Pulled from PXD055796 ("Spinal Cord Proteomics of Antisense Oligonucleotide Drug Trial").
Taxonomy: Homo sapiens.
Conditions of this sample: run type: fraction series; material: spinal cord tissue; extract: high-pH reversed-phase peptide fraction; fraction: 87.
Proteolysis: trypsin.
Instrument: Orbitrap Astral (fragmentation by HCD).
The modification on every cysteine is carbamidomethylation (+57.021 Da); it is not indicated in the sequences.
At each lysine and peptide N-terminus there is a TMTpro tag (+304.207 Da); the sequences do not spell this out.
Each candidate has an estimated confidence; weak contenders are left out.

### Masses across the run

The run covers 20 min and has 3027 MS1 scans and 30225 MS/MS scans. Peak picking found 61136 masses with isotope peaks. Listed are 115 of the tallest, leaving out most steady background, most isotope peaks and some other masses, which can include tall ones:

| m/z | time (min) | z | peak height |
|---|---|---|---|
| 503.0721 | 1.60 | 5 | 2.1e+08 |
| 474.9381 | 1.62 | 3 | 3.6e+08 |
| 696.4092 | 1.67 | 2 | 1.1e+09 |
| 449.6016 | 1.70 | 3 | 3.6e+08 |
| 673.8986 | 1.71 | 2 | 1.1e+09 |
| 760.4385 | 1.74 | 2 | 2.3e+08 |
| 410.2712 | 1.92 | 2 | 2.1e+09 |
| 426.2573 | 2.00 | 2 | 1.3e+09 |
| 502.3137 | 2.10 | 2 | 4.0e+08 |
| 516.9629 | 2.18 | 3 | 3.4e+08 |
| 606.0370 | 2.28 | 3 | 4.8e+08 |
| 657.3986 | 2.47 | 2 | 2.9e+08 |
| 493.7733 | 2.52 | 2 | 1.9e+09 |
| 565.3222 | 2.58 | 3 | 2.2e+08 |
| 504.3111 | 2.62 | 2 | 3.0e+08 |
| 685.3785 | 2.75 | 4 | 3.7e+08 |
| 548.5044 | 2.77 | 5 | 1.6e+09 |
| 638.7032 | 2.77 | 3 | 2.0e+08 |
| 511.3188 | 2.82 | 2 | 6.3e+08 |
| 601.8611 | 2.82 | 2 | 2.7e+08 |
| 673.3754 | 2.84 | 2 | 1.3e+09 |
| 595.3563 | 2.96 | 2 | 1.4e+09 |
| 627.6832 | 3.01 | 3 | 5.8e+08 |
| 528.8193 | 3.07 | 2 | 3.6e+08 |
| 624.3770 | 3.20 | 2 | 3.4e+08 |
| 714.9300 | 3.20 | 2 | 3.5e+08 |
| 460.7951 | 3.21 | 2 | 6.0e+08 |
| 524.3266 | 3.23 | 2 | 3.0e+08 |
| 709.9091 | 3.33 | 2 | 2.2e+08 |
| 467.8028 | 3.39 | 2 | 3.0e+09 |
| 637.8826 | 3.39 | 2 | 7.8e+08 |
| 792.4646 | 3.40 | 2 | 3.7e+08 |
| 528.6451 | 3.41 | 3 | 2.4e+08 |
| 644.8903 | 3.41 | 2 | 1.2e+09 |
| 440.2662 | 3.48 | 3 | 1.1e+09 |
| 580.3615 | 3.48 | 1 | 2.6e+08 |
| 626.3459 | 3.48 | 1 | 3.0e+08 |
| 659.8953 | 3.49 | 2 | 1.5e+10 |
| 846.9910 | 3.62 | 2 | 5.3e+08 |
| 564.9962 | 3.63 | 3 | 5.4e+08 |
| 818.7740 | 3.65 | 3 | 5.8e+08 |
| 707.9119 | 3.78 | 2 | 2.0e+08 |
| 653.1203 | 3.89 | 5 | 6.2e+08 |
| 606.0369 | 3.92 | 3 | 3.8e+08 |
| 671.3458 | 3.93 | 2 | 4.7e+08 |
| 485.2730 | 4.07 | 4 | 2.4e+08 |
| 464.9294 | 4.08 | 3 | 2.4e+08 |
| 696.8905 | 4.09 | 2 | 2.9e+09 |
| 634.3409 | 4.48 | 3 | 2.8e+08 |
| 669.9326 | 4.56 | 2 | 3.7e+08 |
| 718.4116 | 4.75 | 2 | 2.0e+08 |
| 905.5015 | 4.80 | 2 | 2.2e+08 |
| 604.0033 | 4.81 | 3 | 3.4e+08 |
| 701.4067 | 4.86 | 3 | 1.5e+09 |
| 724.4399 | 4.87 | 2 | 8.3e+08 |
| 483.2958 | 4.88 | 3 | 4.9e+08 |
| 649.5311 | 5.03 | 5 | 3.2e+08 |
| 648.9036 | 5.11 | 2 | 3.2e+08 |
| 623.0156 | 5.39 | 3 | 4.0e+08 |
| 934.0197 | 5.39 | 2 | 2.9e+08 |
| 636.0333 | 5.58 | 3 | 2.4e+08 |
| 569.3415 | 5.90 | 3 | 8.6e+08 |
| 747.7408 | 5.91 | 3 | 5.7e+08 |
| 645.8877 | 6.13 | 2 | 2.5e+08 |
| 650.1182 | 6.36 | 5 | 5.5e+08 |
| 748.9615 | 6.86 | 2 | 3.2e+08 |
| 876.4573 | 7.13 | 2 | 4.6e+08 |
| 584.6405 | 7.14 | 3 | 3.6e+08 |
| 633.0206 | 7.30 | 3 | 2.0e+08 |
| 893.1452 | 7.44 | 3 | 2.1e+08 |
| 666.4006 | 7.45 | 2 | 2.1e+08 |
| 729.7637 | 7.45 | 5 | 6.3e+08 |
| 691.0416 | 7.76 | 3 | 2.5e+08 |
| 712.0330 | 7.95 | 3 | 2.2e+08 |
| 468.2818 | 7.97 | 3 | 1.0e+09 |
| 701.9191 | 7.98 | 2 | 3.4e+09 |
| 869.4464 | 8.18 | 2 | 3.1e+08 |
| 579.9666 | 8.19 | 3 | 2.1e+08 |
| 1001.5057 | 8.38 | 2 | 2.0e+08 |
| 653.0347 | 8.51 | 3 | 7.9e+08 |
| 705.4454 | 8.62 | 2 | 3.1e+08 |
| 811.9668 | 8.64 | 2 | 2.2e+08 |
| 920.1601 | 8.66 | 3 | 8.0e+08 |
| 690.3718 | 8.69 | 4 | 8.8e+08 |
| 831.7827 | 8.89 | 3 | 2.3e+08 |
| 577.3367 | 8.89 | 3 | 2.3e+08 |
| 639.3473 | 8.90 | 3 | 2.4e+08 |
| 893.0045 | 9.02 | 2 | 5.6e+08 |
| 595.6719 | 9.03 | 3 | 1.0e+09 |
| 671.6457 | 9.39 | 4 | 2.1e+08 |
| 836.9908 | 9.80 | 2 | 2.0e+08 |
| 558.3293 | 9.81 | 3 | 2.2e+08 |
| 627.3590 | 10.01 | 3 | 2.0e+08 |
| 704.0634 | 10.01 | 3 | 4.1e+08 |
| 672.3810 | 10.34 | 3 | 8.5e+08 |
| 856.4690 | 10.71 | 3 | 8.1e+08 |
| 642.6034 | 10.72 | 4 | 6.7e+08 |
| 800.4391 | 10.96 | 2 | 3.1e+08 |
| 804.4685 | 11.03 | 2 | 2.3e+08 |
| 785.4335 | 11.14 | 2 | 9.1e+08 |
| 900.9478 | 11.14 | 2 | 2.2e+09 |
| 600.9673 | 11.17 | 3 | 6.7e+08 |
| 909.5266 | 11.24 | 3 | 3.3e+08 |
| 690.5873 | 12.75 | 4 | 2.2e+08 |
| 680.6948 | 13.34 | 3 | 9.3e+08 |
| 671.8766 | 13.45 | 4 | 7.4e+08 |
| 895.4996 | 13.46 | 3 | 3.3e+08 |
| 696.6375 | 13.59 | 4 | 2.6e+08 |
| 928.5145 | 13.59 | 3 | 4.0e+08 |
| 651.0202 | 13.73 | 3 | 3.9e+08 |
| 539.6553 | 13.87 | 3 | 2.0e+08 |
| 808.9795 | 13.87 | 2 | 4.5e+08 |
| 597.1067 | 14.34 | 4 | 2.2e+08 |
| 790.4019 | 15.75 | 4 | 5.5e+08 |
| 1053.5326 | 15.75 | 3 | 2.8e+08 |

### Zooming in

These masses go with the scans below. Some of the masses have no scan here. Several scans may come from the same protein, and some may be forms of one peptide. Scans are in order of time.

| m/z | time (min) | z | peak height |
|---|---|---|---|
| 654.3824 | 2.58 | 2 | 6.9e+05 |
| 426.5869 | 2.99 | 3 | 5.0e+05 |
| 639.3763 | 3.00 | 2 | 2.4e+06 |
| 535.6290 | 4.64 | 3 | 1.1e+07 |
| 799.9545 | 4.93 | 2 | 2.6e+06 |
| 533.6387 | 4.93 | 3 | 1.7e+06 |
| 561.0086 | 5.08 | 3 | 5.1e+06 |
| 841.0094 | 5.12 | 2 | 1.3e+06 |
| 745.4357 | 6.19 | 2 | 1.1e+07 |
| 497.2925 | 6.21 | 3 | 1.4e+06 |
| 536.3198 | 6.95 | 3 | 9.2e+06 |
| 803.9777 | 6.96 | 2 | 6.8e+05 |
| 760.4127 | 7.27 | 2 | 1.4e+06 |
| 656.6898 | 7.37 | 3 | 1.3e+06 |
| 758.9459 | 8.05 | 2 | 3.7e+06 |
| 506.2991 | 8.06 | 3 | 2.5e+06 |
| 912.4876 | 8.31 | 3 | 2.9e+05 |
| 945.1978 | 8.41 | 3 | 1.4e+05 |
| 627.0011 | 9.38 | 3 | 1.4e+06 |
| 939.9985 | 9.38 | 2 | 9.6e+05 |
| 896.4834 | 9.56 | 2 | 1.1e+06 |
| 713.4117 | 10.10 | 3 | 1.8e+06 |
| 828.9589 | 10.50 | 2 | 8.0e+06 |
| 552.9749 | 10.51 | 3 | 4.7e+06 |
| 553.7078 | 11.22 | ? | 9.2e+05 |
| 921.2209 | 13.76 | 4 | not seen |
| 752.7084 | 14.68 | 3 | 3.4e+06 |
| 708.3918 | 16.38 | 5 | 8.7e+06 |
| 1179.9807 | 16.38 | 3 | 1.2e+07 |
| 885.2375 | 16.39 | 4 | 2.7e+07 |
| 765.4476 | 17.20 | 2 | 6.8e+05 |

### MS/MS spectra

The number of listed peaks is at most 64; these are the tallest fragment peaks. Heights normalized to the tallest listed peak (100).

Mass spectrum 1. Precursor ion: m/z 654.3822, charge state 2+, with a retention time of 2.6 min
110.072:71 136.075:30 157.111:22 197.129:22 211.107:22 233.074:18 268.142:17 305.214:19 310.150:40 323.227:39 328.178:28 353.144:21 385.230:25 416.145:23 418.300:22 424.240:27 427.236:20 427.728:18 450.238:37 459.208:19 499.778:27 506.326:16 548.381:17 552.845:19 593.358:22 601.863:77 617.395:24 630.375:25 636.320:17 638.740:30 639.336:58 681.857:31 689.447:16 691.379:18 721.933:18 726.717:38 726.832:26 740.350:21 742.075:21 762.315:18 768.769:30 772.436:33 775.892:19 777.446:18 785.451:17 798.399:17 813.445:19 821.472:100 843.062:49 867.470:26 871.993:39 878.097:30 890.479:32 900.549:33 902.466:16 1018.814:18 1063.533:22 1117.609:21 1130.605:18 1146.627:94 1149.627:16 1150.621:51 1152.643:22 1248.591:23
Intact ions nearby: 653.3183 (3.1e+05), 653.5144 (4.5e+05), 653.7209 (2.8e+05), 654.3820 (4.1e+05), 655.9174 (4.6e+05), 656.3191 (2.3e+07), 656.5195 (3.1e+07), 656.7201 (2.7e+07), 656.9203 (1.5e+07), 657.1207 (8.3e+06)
Top candidate: LQATSISQR
ID confidence: 85%
Competing matches: another sequence or form (15%)
Annotation: 305.21 cleaved tag; 418.30 b1; 617.40 b3; 691.38 y6; 890.48 y8; 900.55 b6-H2O

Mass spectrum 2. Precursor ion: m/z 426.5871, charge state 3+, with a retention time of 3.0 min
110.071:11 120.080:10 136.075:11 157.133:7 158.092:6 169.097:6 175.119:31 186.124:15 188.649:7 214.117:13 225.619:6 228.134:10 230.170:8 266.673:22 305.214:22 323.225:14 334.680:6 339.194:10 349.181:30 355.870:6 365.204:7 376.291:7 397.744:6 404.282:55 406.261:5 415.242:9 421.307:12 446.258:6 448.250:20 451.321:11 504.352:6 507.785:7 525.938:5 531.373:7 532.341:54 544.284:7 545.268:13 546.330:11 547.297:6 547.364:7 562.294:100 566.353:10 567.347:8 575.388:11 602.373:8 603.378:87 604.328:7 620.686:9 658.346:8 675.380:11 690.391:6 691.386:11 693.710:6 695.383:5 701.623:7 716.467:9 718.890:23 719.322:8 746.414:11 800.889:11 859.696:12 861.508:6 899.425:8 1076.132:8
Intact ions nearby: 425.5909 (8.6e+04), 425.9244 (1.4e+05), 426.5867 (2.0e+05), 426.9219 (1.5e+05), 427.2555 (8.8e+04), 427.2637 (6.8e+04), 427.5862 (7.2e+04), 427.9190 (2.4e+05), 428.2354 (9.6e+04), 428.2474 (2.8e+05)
Top candidate: VQAINVSSR
ID confidence: 99%
Annotation: 158.09 y1-NH3; 175.12 y1; 186.12 NV-CO internal; 214.12 NV internal; 228.13 IN internal; 305.21 cleaved tag; 349.18 y3; 376.29 a1; 404.28 b1; 448.25 y4; 532.34 b2; 544.28 y5-H2O; 545.27 y5-NH3; 562.29 y5; 575.39 a3; 603.38 b3; 658.35 y6-NH3; 675.38 y6; 716.47 b4; 746.41 y7

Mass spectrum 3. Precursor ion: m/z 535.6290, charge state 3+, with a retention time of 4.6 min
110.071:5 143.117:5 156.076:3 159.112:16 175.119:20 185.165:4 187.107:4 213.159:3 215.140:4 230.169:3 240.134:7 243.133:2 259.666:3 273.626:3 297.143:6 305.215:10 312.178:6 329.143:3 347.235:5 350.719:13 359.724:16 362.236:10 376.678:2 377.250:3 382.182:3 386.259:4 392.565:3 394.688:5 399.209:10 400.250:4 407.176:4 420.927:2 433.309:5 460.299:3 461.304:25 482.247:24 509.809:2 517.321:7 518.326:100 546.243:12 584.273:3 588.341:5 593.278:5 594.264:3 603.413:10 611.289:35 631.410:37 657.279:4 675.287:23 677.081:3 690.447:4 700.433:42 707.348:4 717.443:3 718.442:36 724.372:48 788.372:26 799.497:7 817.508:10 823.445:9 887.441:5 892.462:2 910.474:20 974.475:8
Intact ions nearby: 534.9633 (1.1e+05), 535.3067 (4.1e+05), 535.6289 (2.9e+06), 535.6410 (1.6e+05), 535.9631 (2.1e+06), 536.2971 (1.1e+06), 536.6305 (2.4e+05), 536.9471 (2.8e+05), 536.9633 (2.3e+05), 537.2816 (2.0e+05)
Top candidate: GVGISVLEM(ox)SHR
ID confidence: 99%
Annotation: 110.07 immonium H; 159.11 SV-CO internal; 175.12 y1; 185.17 VL-CO internal; 187.11 SV internal; 213.16 VL internal; 215.14 LE-CO internal; 243.13 LE internal; 273.63 y4^2; 305.22 cleaved tag; 312.18 y2; 329.14 y5-H2O^2; 362.24 b1; 382.18 y3-NH3; 394.69 y6^2; 399.21 y3; 433.31 a2; 461.30 b2; 482.25 y4-CH4SO; 518.33 b3; 546.24 y4; 603.41 a4; 611.29 y5-CH4SO; 631.41 b4; 657.28 y5-H2O; 675.29 y5; 690.45 a5; 700.43 b5-H2O; 718.44 b5; 724.37 y6-CH4SO; 788.37 y6; 799.50 b6-H2O; 817.51 b6; 823.45 y7-CH4SO; 887.44 y7; 910.47 y8-CH4SO; 974.48 y8

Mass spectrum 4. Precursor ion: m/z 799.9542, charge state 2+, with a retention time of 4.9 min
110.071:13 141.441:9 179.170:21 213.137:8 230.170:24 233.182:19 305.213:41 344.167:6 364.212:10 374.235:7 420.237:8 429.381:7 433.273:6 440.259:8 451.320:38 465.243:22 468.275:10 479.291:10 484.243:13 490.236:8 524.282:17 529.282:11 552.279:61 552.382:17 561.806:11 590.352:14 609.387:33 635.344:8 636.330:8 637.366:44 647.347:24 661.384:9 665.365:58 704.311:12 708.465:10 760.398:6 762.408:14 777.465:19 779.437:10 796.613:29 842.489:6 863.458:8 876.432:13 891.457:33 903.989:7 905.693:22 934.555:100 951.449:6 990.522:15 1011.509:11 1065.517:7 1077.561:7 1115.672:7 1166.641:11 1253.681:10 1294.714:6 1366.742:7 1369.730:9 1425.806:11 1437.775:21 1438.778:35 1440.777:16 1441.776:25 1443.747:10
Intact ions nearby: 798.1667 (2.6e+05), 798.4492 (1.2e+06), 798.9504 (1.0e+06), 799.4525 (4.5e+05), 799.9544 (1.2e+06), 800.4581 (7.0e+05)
Top candidate: CSLPEVGTK
ID confidence: 99%
Annotation: 305.21 cleaved tag; 451.32 y1; 465.24 b1; 484.24 PEVGT internal; 524.28 a2; 552.28 b2; 609.39 y3; 637.37 a3; 647.35 b3-H2O; 665.37 b3; 708.47 y4; 762.41 b4; 863.46 a5; 891.46 b5; 934.56 y6; 990.52 b6

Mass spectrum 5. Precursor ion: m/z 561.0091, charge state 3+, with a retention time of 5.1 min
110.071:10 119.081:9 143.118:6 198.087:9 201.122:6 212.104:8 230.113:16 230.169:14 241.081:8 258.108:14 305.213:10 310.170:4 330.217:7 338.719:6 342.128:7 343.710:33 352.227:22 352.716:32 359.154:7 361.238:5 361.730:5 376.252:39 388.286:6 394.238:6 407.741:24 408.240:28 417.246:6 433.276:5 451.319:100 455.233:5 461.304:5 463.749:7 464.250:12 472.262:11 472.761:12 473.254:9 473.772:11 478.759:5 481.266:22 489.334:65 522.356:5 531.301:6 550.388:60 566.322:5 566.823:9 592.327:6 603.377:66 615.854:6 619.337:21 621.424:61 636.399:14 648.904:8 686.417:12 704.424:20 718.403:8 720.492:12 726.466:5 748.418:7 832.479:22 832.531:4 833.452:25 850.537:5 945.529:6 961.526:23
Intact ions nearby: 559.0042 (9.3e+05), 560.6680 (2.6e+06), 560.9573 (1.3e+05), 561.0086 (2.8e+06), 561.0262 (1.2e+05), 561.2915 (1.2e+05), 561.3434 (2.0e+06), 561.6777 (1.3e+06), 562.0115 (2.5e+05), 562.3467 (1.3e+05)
Top candidate: AINTQEVAVK
ID confidence: 99%
Annotation: 212.10 TQ-H2O internal; 230.11 TQ internal; 258.11 QE internal; 305.21 cleaved tag; 359.15 TQE internal; 376.25 b1; 451.32 y1; 489.33 b2; 550.39 y2; 603.38 b3; 621.42 y3; 686.42 b4-H2O; 704.42 b4; 720.49 y4; 832.48 b5; 961.53 b6
Probably mixed in: QADVNLVNAK (3+, m/z 560.67): 522.36 y2; 619.34 b3; 636.40 y3; 718.40 b4; 945.53 b6

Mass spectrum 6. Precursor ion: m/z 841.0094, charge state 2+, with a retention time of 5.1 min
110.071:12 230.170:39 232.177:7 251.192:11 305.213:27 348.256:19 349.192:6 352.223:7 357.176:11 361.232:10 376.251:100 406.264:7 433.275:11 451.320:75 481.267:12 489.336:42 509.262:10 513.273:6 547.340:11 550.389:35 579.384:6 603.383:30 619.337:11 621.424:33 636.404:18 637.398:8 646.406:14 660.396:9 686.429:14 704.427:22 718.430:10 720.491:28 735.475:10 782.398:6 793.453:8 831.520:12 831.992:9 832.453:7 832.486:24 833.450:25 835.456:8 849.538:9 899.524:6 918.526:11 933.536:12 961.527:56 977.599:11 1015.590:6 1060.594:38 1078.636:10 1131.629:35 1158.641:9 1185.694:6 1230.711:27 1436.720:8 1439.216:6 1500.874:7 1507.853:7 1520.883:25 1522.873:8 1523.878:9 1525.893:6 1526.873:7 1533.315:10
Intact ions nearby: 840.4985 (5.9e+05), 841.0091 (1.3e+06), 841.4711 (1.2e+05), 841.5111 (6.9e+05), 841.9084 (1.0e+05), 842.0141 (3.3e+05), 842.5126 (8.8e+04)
Same neutral mass as scan 5, in a different charge state and at about the same time. Recurring here: scan 5's b3, b4, b5, b6, y1, y2, y3 and y4.
Top candidate: AINTQEVAVK
ID confidence: 99%
Annotation: 305.21 cleaved tag; 348.26 a1; 357.18 QEV internal; 376.25 b1; 451.32 y1; 489.34 b2; 550.39 y2; 603.38 b3; 621.42 y3; 704.43 b4; 720.49 y4; 831.52 y5-H2O; 832.49 b5; 849.54 y5; 933.54 a6; 961.53 b6; 977.60 y6; 1060.59 b7; 1078.64 y7; 1131.63 b8; 1230.71 b9
Probably mixed in: QADVNLVNAK (2+, m/z 840.50): 619.34 b3; 636.40 y3; 832.45 b5; 1158.64 b8

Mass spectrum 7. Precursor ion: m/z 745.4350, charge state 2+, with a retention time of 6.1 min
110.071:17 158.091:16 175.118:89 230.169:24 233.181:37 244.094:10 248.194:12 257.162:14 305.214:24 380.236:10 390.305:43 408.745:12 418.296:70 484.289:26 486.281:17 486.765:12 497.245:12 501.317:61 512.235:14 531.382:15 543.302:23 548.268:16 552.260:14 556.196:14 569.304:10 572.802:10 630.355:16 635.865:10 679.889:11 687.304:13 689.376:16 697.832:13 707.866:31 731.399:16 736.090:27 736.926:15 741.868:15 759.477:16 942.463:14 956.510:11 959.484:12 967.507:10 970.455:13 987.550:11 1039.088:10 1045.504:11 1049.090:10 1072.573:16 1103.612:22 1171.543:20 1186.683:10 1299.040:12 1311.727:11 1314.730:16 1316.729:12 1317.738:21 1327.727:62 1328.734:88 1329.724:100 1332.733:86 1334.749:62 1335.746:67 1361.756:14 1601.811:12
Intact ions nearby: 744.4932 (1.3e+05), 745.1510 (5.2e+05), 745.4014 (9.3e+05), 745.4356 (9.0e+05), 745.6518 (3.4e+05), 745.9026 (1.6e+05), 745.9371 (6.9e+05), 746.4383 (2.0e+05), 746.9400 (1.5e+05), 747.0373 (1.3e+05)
Top candidate: IINNTENLVR
ID confidence: 99%
Annotation: 158.09 y1-NH3; 175.12 y1; 257.16 y2-NH3; 305.21 cleaved tag; 390.31 a1; 418.30 b1; 484.29 y4-NH3; 501.32 y4; 531.38 b2; 630.36 y5; 731.40 y6; 736.93 prec-NH3^2; 759.48 b4; 942.46 y8-NH3; 959.48 y8; 1072.57 y9; 1103.61 b7

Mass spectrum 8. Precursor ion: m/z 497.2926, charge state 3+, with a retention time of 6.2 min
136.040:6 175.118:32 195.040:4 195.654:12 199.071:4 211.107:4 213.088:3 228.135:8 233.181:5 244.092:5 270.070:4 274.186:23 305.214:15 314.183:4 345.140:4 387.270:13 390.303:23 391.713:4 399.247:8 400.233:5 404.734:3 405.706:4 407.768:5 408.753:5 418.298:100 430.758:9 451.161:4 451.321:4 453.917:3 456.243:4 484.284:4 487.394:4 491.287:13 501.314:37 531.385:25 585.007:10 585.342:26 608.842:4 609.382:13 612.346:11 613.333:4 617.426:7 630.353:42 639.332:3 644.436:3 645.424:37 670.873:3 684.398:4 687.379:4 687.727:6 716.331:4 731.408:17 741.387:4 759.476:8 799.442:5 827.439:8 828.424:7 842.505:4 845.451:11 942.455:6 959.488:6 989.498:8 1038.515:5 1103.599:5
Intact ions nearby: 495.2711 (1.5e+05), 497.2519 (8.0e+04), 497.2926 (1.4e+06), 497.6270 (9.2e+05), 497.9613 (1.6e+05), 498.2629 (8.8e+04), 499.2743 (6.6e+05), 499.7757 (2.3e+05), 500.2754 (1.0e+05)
Same neutral mass as scan 7, at another charge and at about the same time. Recurring here: that scan's b2, b4, b7, y1, y4, y5, y6 and y8.
Top candidate: IINNTENLVR
ID confidence: 99%
Annotation: 175.12 y1; 228.14 IN internal; 244.09 EN internal; 274.19 y2; 305.21 cleaved tag; 345.14 NTE internal; 387.27 y3; 390.30 a1; 418.30 b1; 456.24 ENLV internal; 484.28 y4-NH3; 491.29 prec-H2O^3; 501.31 y4; 531.39 b2; 612.35 y5-H2O; 613.33 y5-NH3; 617.43 a3; 630.35 y5; 645.42 b3; 731.41 y6; 759.48 b4; 827.44 y7-H2O; 828.42 y7-NH3; 842.51 b5-H2O; 845.45 y7; 942.46 y8-NH3; 959.49 y8; 1103.60 b7

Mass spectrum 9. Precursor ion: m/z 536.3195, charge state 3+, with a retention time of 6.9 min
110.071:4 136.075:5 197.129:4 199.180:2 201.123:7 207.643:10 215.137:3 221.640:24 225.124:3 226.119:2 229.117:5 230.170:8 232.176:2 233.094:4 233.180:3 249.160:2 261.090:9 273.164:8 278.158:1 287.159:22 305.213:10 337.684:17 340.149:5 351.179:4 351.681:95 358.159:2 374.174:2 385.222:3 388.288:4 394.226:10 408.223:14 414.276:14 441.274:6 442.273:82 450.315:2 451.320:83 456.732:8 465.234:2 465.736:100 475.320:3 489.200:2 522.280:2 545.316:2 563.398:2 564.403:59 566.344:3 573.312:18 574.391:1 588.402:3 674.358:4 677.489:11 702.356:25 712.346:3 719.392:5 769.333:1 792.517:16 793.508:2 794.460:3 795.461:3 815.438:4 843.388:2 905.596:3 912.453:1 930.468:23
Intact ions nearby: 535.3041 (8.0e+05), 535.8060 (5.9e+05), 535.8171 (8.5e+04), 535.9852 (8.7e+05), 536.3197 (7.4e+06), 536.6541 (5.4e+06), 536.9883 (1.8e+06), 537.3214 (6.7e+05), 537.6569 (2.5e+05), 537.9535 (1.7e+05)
Top candidate: HMEIDIIK
ID confidence: 99%
Annotation: 110.07 immonium H; 201.12 ID-CO internal; 221.64 b1^2; 229.12 ID internal; 233.09 ME-CO internal; 261.09 ME internal; 278.16 b2-H2O^2; 287.16 b2^2; 305.21 cleaved tag; 340.15 EID-H2O internal; 351.68 b3^2; 358.16 EID internal; 374.17 MEI internal; 408.22 b4^2; 414.28 a1; 442.27 b1; 451.32 y1; 456.73 b5-H2O^2; 465.74 b5^2; 489.20 MEID internal; 522.28 b6^2; 545.32 a2; 564.40 y2; 573.31 b2; 674.36 a3; 677.49 y3; 702.36 b3; 792.52 y4; 815.44 b4; 905.60 y5; 912.45 b5-H2O; 930.47 b5

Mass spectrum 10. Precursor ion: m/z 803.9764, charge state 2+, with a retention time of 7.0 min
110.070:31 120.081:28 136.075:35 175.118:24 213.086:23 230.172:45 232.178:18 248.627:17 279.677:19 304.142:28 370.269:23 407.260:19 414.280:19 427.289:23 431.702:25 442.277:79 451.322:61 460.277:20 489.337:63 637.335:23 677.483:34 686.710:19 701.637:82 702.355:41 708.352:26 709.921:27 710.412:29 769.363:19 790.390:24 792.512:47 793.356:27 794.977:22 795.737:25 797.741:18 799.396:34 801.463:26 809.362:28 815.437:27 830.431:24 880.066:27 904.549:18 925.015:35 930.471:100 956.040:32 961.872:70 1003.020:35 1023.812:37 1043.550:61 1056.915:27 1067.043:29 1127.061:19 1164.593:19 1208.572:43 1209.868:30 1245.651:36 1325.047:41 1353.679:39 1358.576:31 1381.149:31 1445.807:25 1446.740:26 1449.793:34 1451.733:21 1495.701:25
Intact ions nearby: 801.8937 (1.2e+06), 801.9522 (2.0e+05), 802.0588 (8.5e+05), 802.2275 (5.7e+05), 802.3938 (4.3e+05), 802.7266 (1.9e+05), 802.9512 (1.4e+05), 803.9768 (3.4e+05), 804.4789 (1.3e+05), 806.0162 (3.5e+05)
Same neutral mass as scan 9, in a different charge state and at about the same time. Recurring here: scan 9's b1, b3, b4, b5, y1, y3 and y4.
Top candidate: HMEIDIIK
ID confidence: 99%
Annotation: 110.07 immonium H; 414.28 a1; 442.28 b1; 451.32 y1; 677.48 y3; 702.36 b3; 792.51 y4; 794.98 prec-H2O^2; 815.44 b4; 930.47 b5; 1043.55 b6

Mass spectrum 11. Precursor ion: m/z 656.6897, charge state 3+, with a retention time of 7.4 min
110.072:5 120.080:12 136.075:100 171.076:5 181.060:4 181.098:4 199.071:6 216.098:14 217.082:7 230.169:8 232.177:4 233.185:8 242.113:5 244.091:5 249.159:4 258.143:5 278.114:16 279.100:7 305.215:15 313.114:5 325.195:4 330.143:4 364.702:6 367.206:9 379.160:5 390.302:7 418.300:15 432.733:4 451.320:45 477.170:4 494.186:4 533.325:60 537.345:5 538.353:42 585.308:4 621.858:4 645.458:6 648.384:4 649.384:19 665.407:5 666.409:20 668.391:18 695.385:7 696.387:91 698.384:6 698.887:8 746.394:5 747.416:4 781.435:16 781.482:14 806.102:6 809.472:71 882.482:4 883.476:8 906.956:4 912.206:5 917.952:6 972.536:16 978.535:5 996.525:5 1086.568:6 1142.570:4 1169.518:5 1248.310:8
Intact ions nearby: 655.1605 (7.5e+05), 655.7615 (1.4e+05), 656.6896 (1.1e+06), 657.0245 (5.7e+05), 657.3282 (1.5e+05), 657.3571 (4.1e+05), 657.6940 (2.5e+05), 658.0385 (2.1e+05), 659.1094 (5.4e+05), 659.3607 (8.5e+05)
Top candidate: IDYIYNTDQSK
ID confidence: 99%
Annotation: 136.08 immonium Y; 199.07 TD-H2O internal; 216.10 NT internal; 217.08 TD internal; 244.09 DQ internal; 278.11 YN internal; 305.22 cleaved tag; 325.20 y3-NH3^2; 379.16 YNT internal; 390.30 a1; 418.30 b1; 451.32 y1; 494.19 YNTD internal; 533.33 b2; 538.35 y2; 649.38 y3-NH3; 666.41 y3; 668.39 a3; 696.39 b3; 781.44 y4; 781.48 a4; 809.47 b4; 882.48 y5; 972.54 b5; 996.53 y6; 1086.57 b6; 1142.57 y7-NH3

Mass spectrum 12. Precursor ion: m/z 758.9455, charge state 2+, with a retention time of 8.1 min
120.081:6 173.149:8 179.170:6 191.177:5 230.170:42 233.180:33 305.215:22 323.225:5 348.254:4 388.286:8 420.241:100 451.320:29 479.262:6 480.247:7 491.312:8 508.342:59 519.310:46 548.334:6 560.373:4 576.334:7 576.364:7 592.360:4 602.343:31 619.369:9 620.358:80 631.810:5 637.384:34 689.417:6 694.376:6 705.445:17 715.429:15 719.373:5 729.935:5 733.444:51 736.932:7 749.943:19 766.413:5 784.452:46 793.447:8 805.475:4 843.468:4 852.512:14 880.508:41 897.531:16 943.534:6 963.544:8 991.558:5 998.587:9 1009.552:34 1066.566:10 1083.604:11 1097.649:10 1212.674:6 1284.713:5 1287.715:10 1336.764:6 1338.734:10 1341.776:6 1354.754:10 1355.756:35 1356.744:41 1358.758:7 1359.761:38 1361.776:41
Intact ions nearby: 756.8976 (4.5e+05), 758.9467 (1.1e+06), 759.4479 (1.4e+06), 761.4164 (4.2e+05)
Top candidate: DVTLFEGK
ID confidence: 99%
Annotation: 120.08 immonium F; 305.22 cleaved tag; 420.24 b1; 451.32 y1; 491.31 a2; 508.34 y2; 519.31 b2; 592.36 a3; 602.34 b3-H2O; 619.37 y3-H2O; 620.36 b3; 637.38 y3; 705.45 a4; 715.43 b4-H2O; 733.44 b4; 749.94 prec-H2O^2; 784.45 y4; 852.51 a5; 880.51 b5; 897.53 y5; 998.59 y6; 1009.55 b6; 1066.57 b7; 1097.65 y7

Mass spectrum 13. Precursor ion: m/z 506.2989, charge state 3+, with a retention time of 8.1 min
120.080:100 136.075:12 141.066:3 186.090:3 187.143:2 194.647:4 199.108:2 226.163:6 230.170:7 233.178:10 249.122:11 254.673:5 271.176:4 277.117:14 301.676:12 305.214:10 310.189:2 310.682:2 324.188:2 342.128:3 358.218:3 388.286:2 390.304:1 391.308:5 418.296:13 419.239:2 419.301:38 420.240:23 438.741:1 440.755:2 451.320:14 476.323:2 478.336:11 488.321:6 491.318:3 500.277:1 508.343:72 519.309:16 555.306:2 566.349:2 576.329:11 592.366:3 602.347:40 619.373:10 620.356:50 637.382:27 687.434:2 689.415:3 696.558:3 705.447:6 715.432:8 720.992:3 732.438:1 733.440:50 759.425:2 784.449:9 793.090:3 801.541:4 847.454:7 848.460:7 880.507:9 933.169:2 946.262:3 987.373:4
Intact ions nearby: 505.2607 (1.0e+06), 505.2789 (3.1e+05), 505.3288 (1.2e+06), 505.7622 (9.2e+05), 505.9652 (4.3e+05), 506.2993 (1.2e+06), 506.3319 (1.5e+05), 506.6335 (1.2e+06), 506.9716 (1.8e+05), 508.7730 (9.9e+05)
The same neutral mass as scan 12, in a different charge state and at about the same time. Recurring here: that scan's b2, b3, b4, b5, y1, y2, y3 and y4.
Top candidate: DVTLFEGK
ID confidence: 99%
Annotation: 120.08 immonium F; 226.16 y1^2; 249.12 FE-CO internal; 254.67 y2^2; 277.12 FE internal; 305.21 cleaved tag; 310.19 y3-H2O^2; 310.68 y3-NH3^2; 420.24 b1; 440.76 y5-NH3^2; 451.32 y1; 491.32 a2; 508.34 y2; 519.31 b2; 592.37 a3; 602.35 b3-H2O; 619.37 y3-H2O; 620.36 b3; 637.38 y3; 705.45 a4; 715.43 b4-H2O; 733.44 b4; 784.45 y4; 880.51 b5

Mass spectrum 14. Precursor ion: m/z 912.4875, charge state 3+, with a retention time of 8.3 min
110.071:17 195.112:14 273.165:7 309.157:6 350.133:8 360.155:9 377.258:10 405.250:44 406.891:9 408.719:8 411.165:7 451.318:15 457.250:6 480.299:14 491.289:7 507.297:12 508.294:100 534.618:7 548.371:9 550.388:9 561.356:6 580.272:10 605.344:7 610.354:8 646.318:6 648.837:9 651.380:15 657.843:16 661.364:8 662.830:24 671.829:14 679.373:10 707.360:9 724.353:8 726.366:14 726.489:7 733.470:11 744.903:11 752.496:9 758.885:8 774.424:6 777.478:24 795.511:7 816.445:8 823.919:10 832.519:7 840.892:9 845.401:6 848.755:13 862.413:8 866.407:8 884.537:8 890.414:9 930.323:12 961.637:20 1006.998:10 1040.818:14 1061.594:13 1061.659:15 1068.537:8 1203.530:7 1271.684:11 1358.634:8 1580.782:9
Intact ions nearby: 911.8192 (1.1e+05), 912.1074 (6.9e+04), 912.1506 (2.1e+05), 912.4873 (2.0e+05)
Top candidate: CTLHPN(deam)DSLAMEGPLSRVK with an M+1 precursor
ID confidence: 60%
Competing matches: another sequence or form (40%)
Annotation: 110.07 immonium H; 408.72 b4^2; 451.32 y1; 457.25 b5^2; 550.39 y2; 651.38 a3; 661.36 b3-H2O; 679.37 b3; 816.45 b4; 866.41 b13^2

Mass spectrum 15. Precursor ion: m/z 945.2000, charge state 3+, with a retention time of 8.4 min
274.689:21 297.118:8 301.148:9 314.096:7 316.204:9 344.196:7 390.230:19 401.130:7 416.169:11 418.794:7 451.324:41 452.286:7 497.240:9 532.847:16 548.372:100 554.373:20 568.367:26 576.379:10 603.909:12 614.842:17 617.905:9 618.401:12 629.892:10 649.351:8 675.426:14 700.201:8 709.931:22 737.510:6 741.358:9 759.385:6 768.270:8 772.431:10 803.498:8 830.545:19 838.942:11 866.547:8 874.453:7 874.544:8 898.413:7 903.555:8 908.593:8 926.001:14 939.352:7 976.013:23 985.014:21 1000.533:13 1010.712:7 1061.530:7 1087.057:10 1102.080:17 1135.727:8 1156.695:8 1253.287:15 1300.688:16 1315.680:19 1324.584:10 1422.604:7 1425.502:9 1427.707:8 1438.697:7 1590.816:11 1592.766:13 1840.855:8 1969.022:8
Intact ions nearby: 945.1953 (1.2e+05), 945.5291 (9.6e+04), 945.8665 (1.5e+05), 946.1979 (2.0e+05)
Top candidate: KVVEAVNSDSDSEFGIPK
ID confidence: 98%
Annotation: 274.69 y2^2; 301.15 VNS internal; 418.79 b2^2; 451.32 y1; 532.85 b4^2; 548.37 y2; 568.37 b5^2; 617.91 b6^2; 618.40 b6^2+i; 709.93 b8-NH3^2; 737.51 b1; 976.01 b13-H2O^2; 985.01 b13^2; 1087.06 b15^2; 1135.73 b5; 1969.02 b13

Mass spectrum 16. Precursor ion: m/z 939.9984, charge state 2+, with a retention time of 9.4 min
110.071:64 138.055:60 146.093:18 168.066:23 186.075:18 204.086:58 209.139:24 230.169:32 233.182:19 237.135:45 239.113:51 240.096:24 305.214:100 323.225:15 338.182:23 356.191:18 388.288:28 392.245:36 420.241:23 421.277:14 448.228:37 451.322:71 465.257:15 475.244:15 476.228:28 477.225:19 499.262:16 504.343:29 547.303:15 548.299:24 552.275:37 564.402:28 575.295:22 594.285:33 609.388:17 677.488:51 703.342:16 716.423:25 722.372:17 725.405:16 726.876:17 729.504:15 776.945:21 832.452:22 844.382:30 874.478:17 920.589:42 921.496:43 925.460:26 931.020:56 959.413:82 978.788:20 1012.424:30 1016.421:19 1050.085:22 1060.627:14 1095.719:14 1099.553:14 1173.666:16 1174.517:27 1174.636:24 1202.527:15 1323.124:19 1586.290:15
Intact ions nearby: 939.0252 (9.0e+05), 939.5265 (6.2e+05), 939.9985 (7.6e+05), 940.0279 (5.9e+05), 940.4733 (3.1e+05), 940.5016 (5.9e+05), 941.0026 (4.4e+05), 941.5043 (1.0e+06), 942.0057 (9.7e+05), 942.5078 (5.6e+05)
Top candidate: SCYEDGWLIK
ID confidence: 99%
Annotation: 305.21 cleaved tag; 392.25 b1; 451.32 y1; 552.28 b2; 564.40 y2; 677.49 y3; 844.38 b4; 920.59 y5; 959.41 b5; 1016.42 b6; 1174.52 a7; 1202.53 b7

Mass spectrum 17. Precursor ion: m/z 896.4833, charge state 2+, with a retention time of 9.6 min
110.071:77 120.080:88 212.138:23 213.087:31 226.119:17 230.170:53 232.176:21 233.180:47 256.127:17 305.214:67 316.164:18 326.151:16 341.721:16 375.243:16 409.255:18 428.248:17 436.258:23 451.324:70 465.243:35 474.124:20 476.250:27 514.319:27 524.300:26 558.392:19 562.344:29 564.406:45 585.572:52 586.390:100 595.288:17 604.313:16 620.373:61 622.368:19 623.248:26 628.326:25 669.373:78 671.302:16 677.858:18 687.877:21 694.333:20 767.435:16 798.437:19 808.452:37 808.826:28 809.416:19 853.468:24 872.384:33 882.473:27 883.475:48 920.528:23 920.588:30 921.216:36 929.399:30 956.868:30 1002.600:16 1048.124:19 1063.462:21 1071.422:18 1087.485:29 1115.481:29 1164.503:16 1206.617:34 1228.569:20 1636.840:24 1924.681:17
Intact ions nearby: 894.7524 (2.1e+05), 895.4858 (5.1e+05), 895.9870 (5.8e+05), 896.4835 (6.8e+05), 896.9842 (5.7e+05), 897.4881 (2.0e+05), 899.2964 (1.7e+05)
Against scan 16, this peptide measures about 87.03 Da lighter. Recurring here: that scan's y1, y2 and y5. Shifted by that mass: that scan's b2 to 465.24 (b1 here), b5 to 872.38 (b4 here), b6 to 929.40 (b5 here), b7 to 1115.48 (b6 here).
Top candidate: CYEDGWLIK
ID confidence: 80%
Competing matches: another sequence or form (20%)
Annotation: 305.21 cleaved tag; 451.32 y1; 465.24 b1; 564.41 y2; 872.38 b4; 920.59 y5; 929.40 b5; 1087.49 a6; 1115.48 b6; 1228.57 b7

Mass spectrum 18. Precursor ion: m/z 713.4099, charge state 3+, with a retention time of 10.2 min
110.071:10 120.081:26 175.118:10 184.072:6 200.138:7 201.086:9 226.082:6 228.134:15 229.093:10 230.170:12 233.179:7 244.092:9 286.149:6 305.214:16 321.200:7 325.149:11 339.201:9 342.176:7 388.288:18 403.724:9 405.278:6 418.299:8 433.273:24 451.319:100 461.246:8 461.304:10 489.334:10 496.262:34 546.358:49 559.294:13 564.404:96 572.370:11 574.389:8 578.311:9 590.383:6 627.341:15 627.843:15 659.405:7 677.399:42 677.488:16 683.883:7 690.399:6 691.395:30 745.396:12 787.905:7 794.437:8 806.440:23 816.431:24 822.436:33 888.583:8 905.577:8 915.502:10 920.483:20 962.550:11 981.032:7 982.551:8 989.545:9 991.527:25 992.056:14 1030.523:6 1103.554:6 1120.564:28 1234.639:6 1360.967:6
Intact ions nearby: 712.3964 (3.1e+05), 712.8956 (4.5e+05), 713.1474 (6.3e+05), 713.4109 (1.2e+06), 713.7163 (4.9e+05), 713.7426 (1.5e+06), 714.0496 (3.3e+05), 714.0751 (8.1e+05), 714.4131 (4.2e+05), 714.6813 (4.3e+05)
Top candidate: QIMENAEINNIIK
ID confidence: 99%
Annotation: 200.14 IN-CO internal; 201.09 AE internal; 226.08 EN-H2O internal; 228.13 IN internal; 229.09 NN internal; 244.09 EN internal; 305.21 cleaved tag; 342.18 INN internal; 405.28 a1; 433.27 b1; 451.32 y1; 546.36 b2; 564.40 y2; 677.40 b3; 677.49 y3; 806.44 b4; 905.58 y5; 920.48 b5; 991.53 b6; 1120.56 b7

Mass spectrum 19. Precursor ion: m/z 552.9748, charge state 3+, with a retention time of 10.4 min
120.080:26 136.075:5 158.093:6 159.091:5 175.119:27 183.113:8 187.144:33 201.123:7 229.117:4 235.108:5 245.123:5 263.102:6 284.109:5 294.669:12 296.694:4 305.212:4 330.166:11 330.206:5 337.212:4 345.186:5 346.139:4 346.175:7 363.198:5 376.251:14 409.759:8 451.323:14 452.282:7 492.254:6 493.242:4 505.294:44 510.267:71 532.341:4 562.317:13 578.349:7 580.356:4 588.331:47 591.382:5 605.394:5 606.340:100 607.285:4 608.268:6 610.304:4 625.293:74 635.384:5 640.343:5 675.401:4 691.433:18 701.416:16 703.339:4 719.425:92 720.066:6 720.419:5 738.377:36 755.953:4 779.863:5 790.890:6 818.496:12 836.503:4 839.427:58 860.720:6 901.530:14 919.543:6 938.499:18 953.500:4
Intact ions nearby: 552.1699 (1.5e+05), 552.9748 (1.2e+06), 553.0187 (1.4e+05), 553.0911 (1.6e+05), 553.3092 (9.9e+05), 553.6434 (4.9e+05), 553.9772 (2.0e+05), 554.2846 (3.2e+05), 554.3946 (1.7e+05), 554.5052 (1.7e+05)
Top candidate: AETLVTLDFTSR
ID confidence: 99%
Annotation: 120.08 immonium F; 158.09 y1-NH3; 175.12 y1; 183.11 VT-H2O internal; 201.12 VT internal; 229.12 LD internal; 235.11 DF-CO internal; 245.12 y2-NH3; 263.10 DF internal; 305.21 cleaved tag; 330.17 TLD internal; 345.19 y3-H2O; 346.18 y3-NH3; 363.20 y3; 376.25 b1; 492.25 y4-H2O; 493.24 y4-NH3; 505.29 b2; 510.27 y4; 578.35 a3; 588.33 b3-H2O; 606.34 b3; 607.29 y5-H2O; 608.27 y5-NH3; 625.29 y5; 691.43 a4; 701.42 b4-H2O; 719.43 b4; 738.38 y6; 818.50 b5; 839.43 y7; 901.53 b6-H2O; 919.54 b6; 938.50 y8

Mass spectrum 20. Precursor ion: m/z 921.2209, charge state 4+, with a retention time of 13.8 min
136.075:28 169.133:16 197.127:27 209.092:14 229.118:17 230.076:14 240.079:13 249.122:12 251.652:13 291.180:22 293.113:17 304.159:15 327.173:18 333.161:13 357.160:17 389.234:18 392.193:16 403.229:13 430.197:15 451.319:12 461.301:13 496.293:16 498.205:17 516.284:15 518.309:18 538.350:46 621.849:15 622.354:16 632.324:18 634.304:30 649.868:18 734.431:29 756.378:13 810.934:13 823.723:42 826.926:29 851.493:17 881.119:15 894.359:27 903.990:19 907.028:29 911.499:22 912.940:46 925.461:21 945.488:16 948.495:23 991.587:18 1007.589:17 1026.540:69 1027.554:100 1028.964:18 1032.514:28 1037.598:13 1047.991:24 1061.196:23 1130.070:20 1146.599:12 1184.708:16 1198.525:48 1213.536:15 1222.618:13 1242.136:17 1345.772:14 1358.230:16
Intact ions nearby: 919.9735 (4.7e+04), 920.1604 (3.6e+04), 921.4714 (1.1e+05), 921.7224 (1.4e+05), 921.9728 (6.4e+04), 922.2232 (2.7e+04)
Top candidate: SQTIYEIIDN(deam)SQGFYVCPVEPQNRSK
ID confidence: 20%
Competing matches: SQTIYEIIDNSQGFYVCPVEPQN(deam)RSK (10%); SQTIYEIIDNSQGFYVCPVEPQ(deam)NRSK (10%); another sequence or form (60%)
Annotation (best match): 136.08 immonium Y; 451.32 y1; 538.35 y2; 622.35 y8-H2O^2; 734.43 b4; 1026.54 b6

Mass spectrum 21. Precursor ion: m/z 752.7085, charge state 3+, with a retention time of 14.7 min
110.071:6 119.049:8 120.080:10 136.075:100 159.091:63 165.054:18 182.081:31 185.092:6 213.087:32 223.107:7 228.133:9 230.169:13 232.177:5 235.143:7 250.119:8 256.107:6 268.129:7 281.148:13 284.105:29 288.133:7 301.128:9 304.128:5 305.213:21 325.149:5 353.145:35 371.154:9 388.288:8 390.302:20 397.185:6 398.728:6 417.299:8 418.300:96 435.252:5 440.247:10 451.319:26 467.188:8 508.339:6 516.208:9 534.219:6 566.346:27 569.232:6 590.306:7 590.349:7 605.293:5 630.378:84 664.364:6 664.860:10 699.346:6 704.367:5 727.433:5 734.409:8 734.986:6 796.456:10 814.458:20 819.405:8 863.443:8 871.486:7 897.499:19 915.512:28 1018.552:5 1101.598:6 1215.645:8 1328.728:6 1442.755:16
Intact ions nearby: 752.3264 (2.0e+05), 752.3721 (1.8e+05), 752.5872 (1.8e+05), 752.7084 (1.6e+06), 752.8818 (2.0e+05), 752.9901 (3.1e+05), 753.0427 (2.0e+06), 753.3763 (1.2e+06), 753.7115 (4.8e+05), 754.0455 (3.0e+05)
Top candidate: IPDPSTWNLNPDASYVY
ID confidence: 99%
Annotation: 136.08 immonium Y; 159.09 immonium W; 182.08 y1; 185.09 PS internal; 213.09 PD internal; 228.13 NL internal; 281.15 y2; 288.13 TW internal; 301.13 WN internal; 305.21 cleaved tag; 371.15 PDAS internal; 390.30 a1; 418.30 b1; 534.22 PDASY internal; 630.38 b3; 699.35 PSTWNL internal; 727.43 b4; 796.46 b5-H2O; 814.46 b5; 897.50 b6-H2O; 915.51 b6; 1101.60 b7; 1215.65 b8; 1328.73 b9; 1442.76 b10

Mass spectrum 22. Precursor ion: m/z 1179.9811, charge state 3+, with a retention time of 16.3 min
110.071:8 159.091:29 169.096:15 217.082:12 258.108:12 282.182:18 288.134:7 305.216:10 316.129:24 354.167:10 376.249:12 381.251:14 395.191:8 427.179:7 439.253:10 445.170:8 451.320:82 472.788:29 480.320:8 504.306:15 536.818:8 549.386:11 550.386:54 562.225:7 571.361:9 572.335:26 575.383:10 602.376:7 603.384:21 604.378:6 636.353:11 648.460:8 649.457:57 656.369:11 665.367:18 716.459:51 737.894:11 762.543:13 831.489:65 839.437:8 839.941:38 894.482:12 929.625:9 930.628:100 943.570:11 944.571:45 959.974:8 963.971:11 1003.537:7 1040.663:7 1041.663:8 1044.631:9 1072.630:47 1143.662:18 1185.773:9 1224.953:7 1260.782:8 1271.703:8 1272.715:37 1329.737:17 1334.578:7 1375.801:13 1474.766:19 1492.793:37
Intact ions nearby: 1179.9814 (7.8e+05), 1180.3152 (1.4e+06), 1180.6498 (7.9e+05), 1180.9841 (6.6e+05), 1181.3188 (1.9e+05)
Top candidate: AQVIDLQAEGYWEELLDTTQPAIVVK
ID confidence: 99%
Annotation: 159.09 immonium W; 169.10 PA internal; 217.08 DT internal; 258.11 AEG internal; 282.18 PAI internal; 288.13 WE-CO internal; 305.22 cleaved tag; 316.13 WE internal; 376.25 b1; 381.25 PAIV internal; 445.17 WEE internal; 451.32 y1; 480.32 PAIVV internal; 504.31 b2; 550.39 y2; 571.36 y8-H2O^2; 575.38 a3; 603.38 b3; 649.46 y3; 716.46 b4; 762.54 y4; 831.49 b5; 930.63 y6; 944.57 b6; 1041.66 y7-NH3; 1044.63 a7; 1072.63 b7; 1143.66 b8; 1260.78 y9; 1272.72 b9; 1329.74 b10; 1375.80 y10; 1474.77 b11-H2O; 1492.79 b11

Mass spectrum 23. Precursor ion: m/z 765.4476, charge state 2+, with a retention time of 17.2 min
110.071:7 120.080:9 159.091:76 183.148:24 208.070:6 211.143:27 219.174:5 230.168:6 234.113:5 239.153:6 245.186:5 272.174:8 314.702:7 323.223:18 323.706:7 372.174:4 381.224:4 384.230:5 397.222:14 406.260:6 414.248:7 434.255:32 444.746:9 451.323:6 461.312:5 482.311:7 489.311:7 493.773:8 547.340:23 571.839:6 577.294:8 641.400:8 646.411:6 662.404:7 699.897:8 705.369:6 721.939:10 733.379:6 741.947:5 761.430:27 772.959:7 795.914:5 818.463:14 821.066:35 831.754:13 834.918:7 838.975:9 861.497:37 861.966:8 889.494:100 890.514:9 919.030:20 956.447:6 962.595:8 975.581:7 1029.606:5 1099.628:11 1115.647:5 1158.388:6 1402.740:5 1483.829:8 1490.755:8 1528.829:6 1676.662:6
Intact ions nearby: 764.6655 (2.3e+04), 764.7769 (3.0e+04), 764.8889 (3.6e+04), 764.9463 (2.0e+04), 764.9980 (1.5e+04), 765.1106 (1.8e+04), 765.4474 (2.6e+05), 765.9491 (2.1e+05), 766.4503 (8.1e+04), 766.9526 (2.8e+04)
Top candidate: ELVDGAPLWLL
ID confidence: 99%
Annotation: 159.09 immonium W; 245.19 y2; 397.22 PLW internal; 406.26 a1; 434.26 b1; 547.34 b2; 641.40 y5; 646.41 b3; 761.43 b4; 818.46 b5; 861.50 a6; 889.49 b6; 1099.63 b8

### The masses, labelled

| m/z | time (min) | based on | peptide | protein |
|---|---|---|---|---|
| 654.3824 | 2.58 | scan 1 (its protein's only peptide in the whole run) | LQATSISQR | TIAM1 (rests on one peptide) |
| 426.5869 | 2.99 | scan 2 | VQAINVSSR | EFHD2 |
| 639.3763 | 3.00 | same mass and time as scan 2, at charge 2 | VQAINVSSR | EFHD2 |
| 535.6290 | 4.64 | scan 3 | GVGISVLEM(ox)SHR | PSAT1 |
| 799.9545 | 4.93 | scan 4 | CSLPEVGTK | GCSH |
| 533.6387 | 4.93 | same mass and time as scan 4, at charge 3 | CSLPEVGTK | GCSH |
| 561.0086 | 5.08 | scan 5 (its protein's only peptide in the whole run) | AINTQEVAVK | HIP1 (rests on one peptide) |
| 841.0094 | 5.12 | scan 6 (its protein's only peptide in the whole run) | AINTQEVAVK | HIP1 (rests on one peptide) |
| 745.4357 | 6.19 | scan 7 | IINNTENLVR | PSAT1 |
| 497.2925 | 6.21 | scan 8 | IINNTENLVR | PSAT1 |
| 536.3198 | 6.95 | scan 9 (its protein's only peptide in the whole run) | HMEIDIIK | VPS26B (rests on one peptide) |
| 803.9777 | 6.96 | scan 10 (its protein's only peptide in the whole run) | HMEIDIIK | VPS26B (rests on one peptide) |
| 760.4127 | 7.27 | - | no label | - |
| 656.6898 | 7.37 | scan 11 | IDYIYNTDQSK | ADGRL3 |
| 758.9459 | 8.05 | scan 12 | DVTLFEGK | QNG1 |
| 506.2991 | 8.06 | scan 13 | DVTLFEGK | QNG1 |
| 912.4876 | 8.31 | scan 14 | CTLHPN(deam)DSLAMEGPLSRVK with an M+1 precursor (uncertain) | LLGL1, if the peptide is right |
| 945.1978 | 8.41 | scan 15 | KVVEAVNSDSDSEFGIPK | TOP2B |
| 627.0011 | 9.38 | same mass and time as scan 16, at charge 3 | SCYEDGWLIK | GCSH |
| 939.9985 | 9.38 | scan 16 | SCYEDGWLIK | GCSH |
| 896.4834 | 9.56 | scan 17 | CYEDGWLIK (uncertain) | GCSH, if the peptide is right |
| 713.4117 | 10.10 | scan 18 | QIMENAEINNIIK | TOP2B (or a close relative) |
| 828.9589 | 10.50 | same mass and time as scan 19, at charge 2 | AETLVTLDFTSR | LLGL1 |
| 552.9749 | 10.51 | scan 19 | AETLVTLDFTSR | LLGL1 |
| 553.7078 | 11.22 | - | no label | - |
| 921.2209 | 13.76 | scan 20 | SQTIYEIIDN(deam)SQGFYVCPVEPQNRSK (only a guess) | PSAT1, if the peptide is right |
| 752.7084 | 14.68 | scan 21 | IPDPSTWNLNPDASYVY | PSAT1 |
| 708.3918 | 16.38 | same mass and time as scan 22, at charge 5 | AQVIDLQAEGYWEELLDTTQPAIVVK | FBXO2 |
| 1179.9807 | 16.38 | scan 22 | AQVIDLQAEGYWEELLDTTQPAIVVK | FBXO2 |
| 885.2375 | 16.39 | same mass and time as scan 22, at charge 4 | AQVIDLQAEGYWEELLDTTQPAIVVK | FBXO2 |
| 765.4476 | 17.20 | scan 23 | ELVDGAPLWLL | FBXO2 |

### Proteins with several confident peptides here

- Scans 3, 7, 8 and 21: 3 peptides of Phosphoserine aminotransferase (PSAT1, Q9Y617). These scans cover residues 34-45, 52-61 and 134-150 of its 370 residues. Scan 20 may belong here too.
- Scans 4 and 16: 2 peptides of Glycine cleavage system H protein, mitochondrial (GCSH, P23434). These scans cover residues 85-93 and 137-146 of its 173 residues. Scan 17 may belong here too.
- Scans 15 and 18: 2 peptides of DNA topoisomerase 2-beta (TOP2B, Q02880). These scans cover residues 521-533 and 1515-1532 of its 1626 residues. 1 of the peptides could also come from a close relative.
- Scans 22 and 23: 2 peptides of F-box only protein 2 (FBXO2, Q9UK22). These scans cover residues 80-90 and 179-204 of its 296 residues.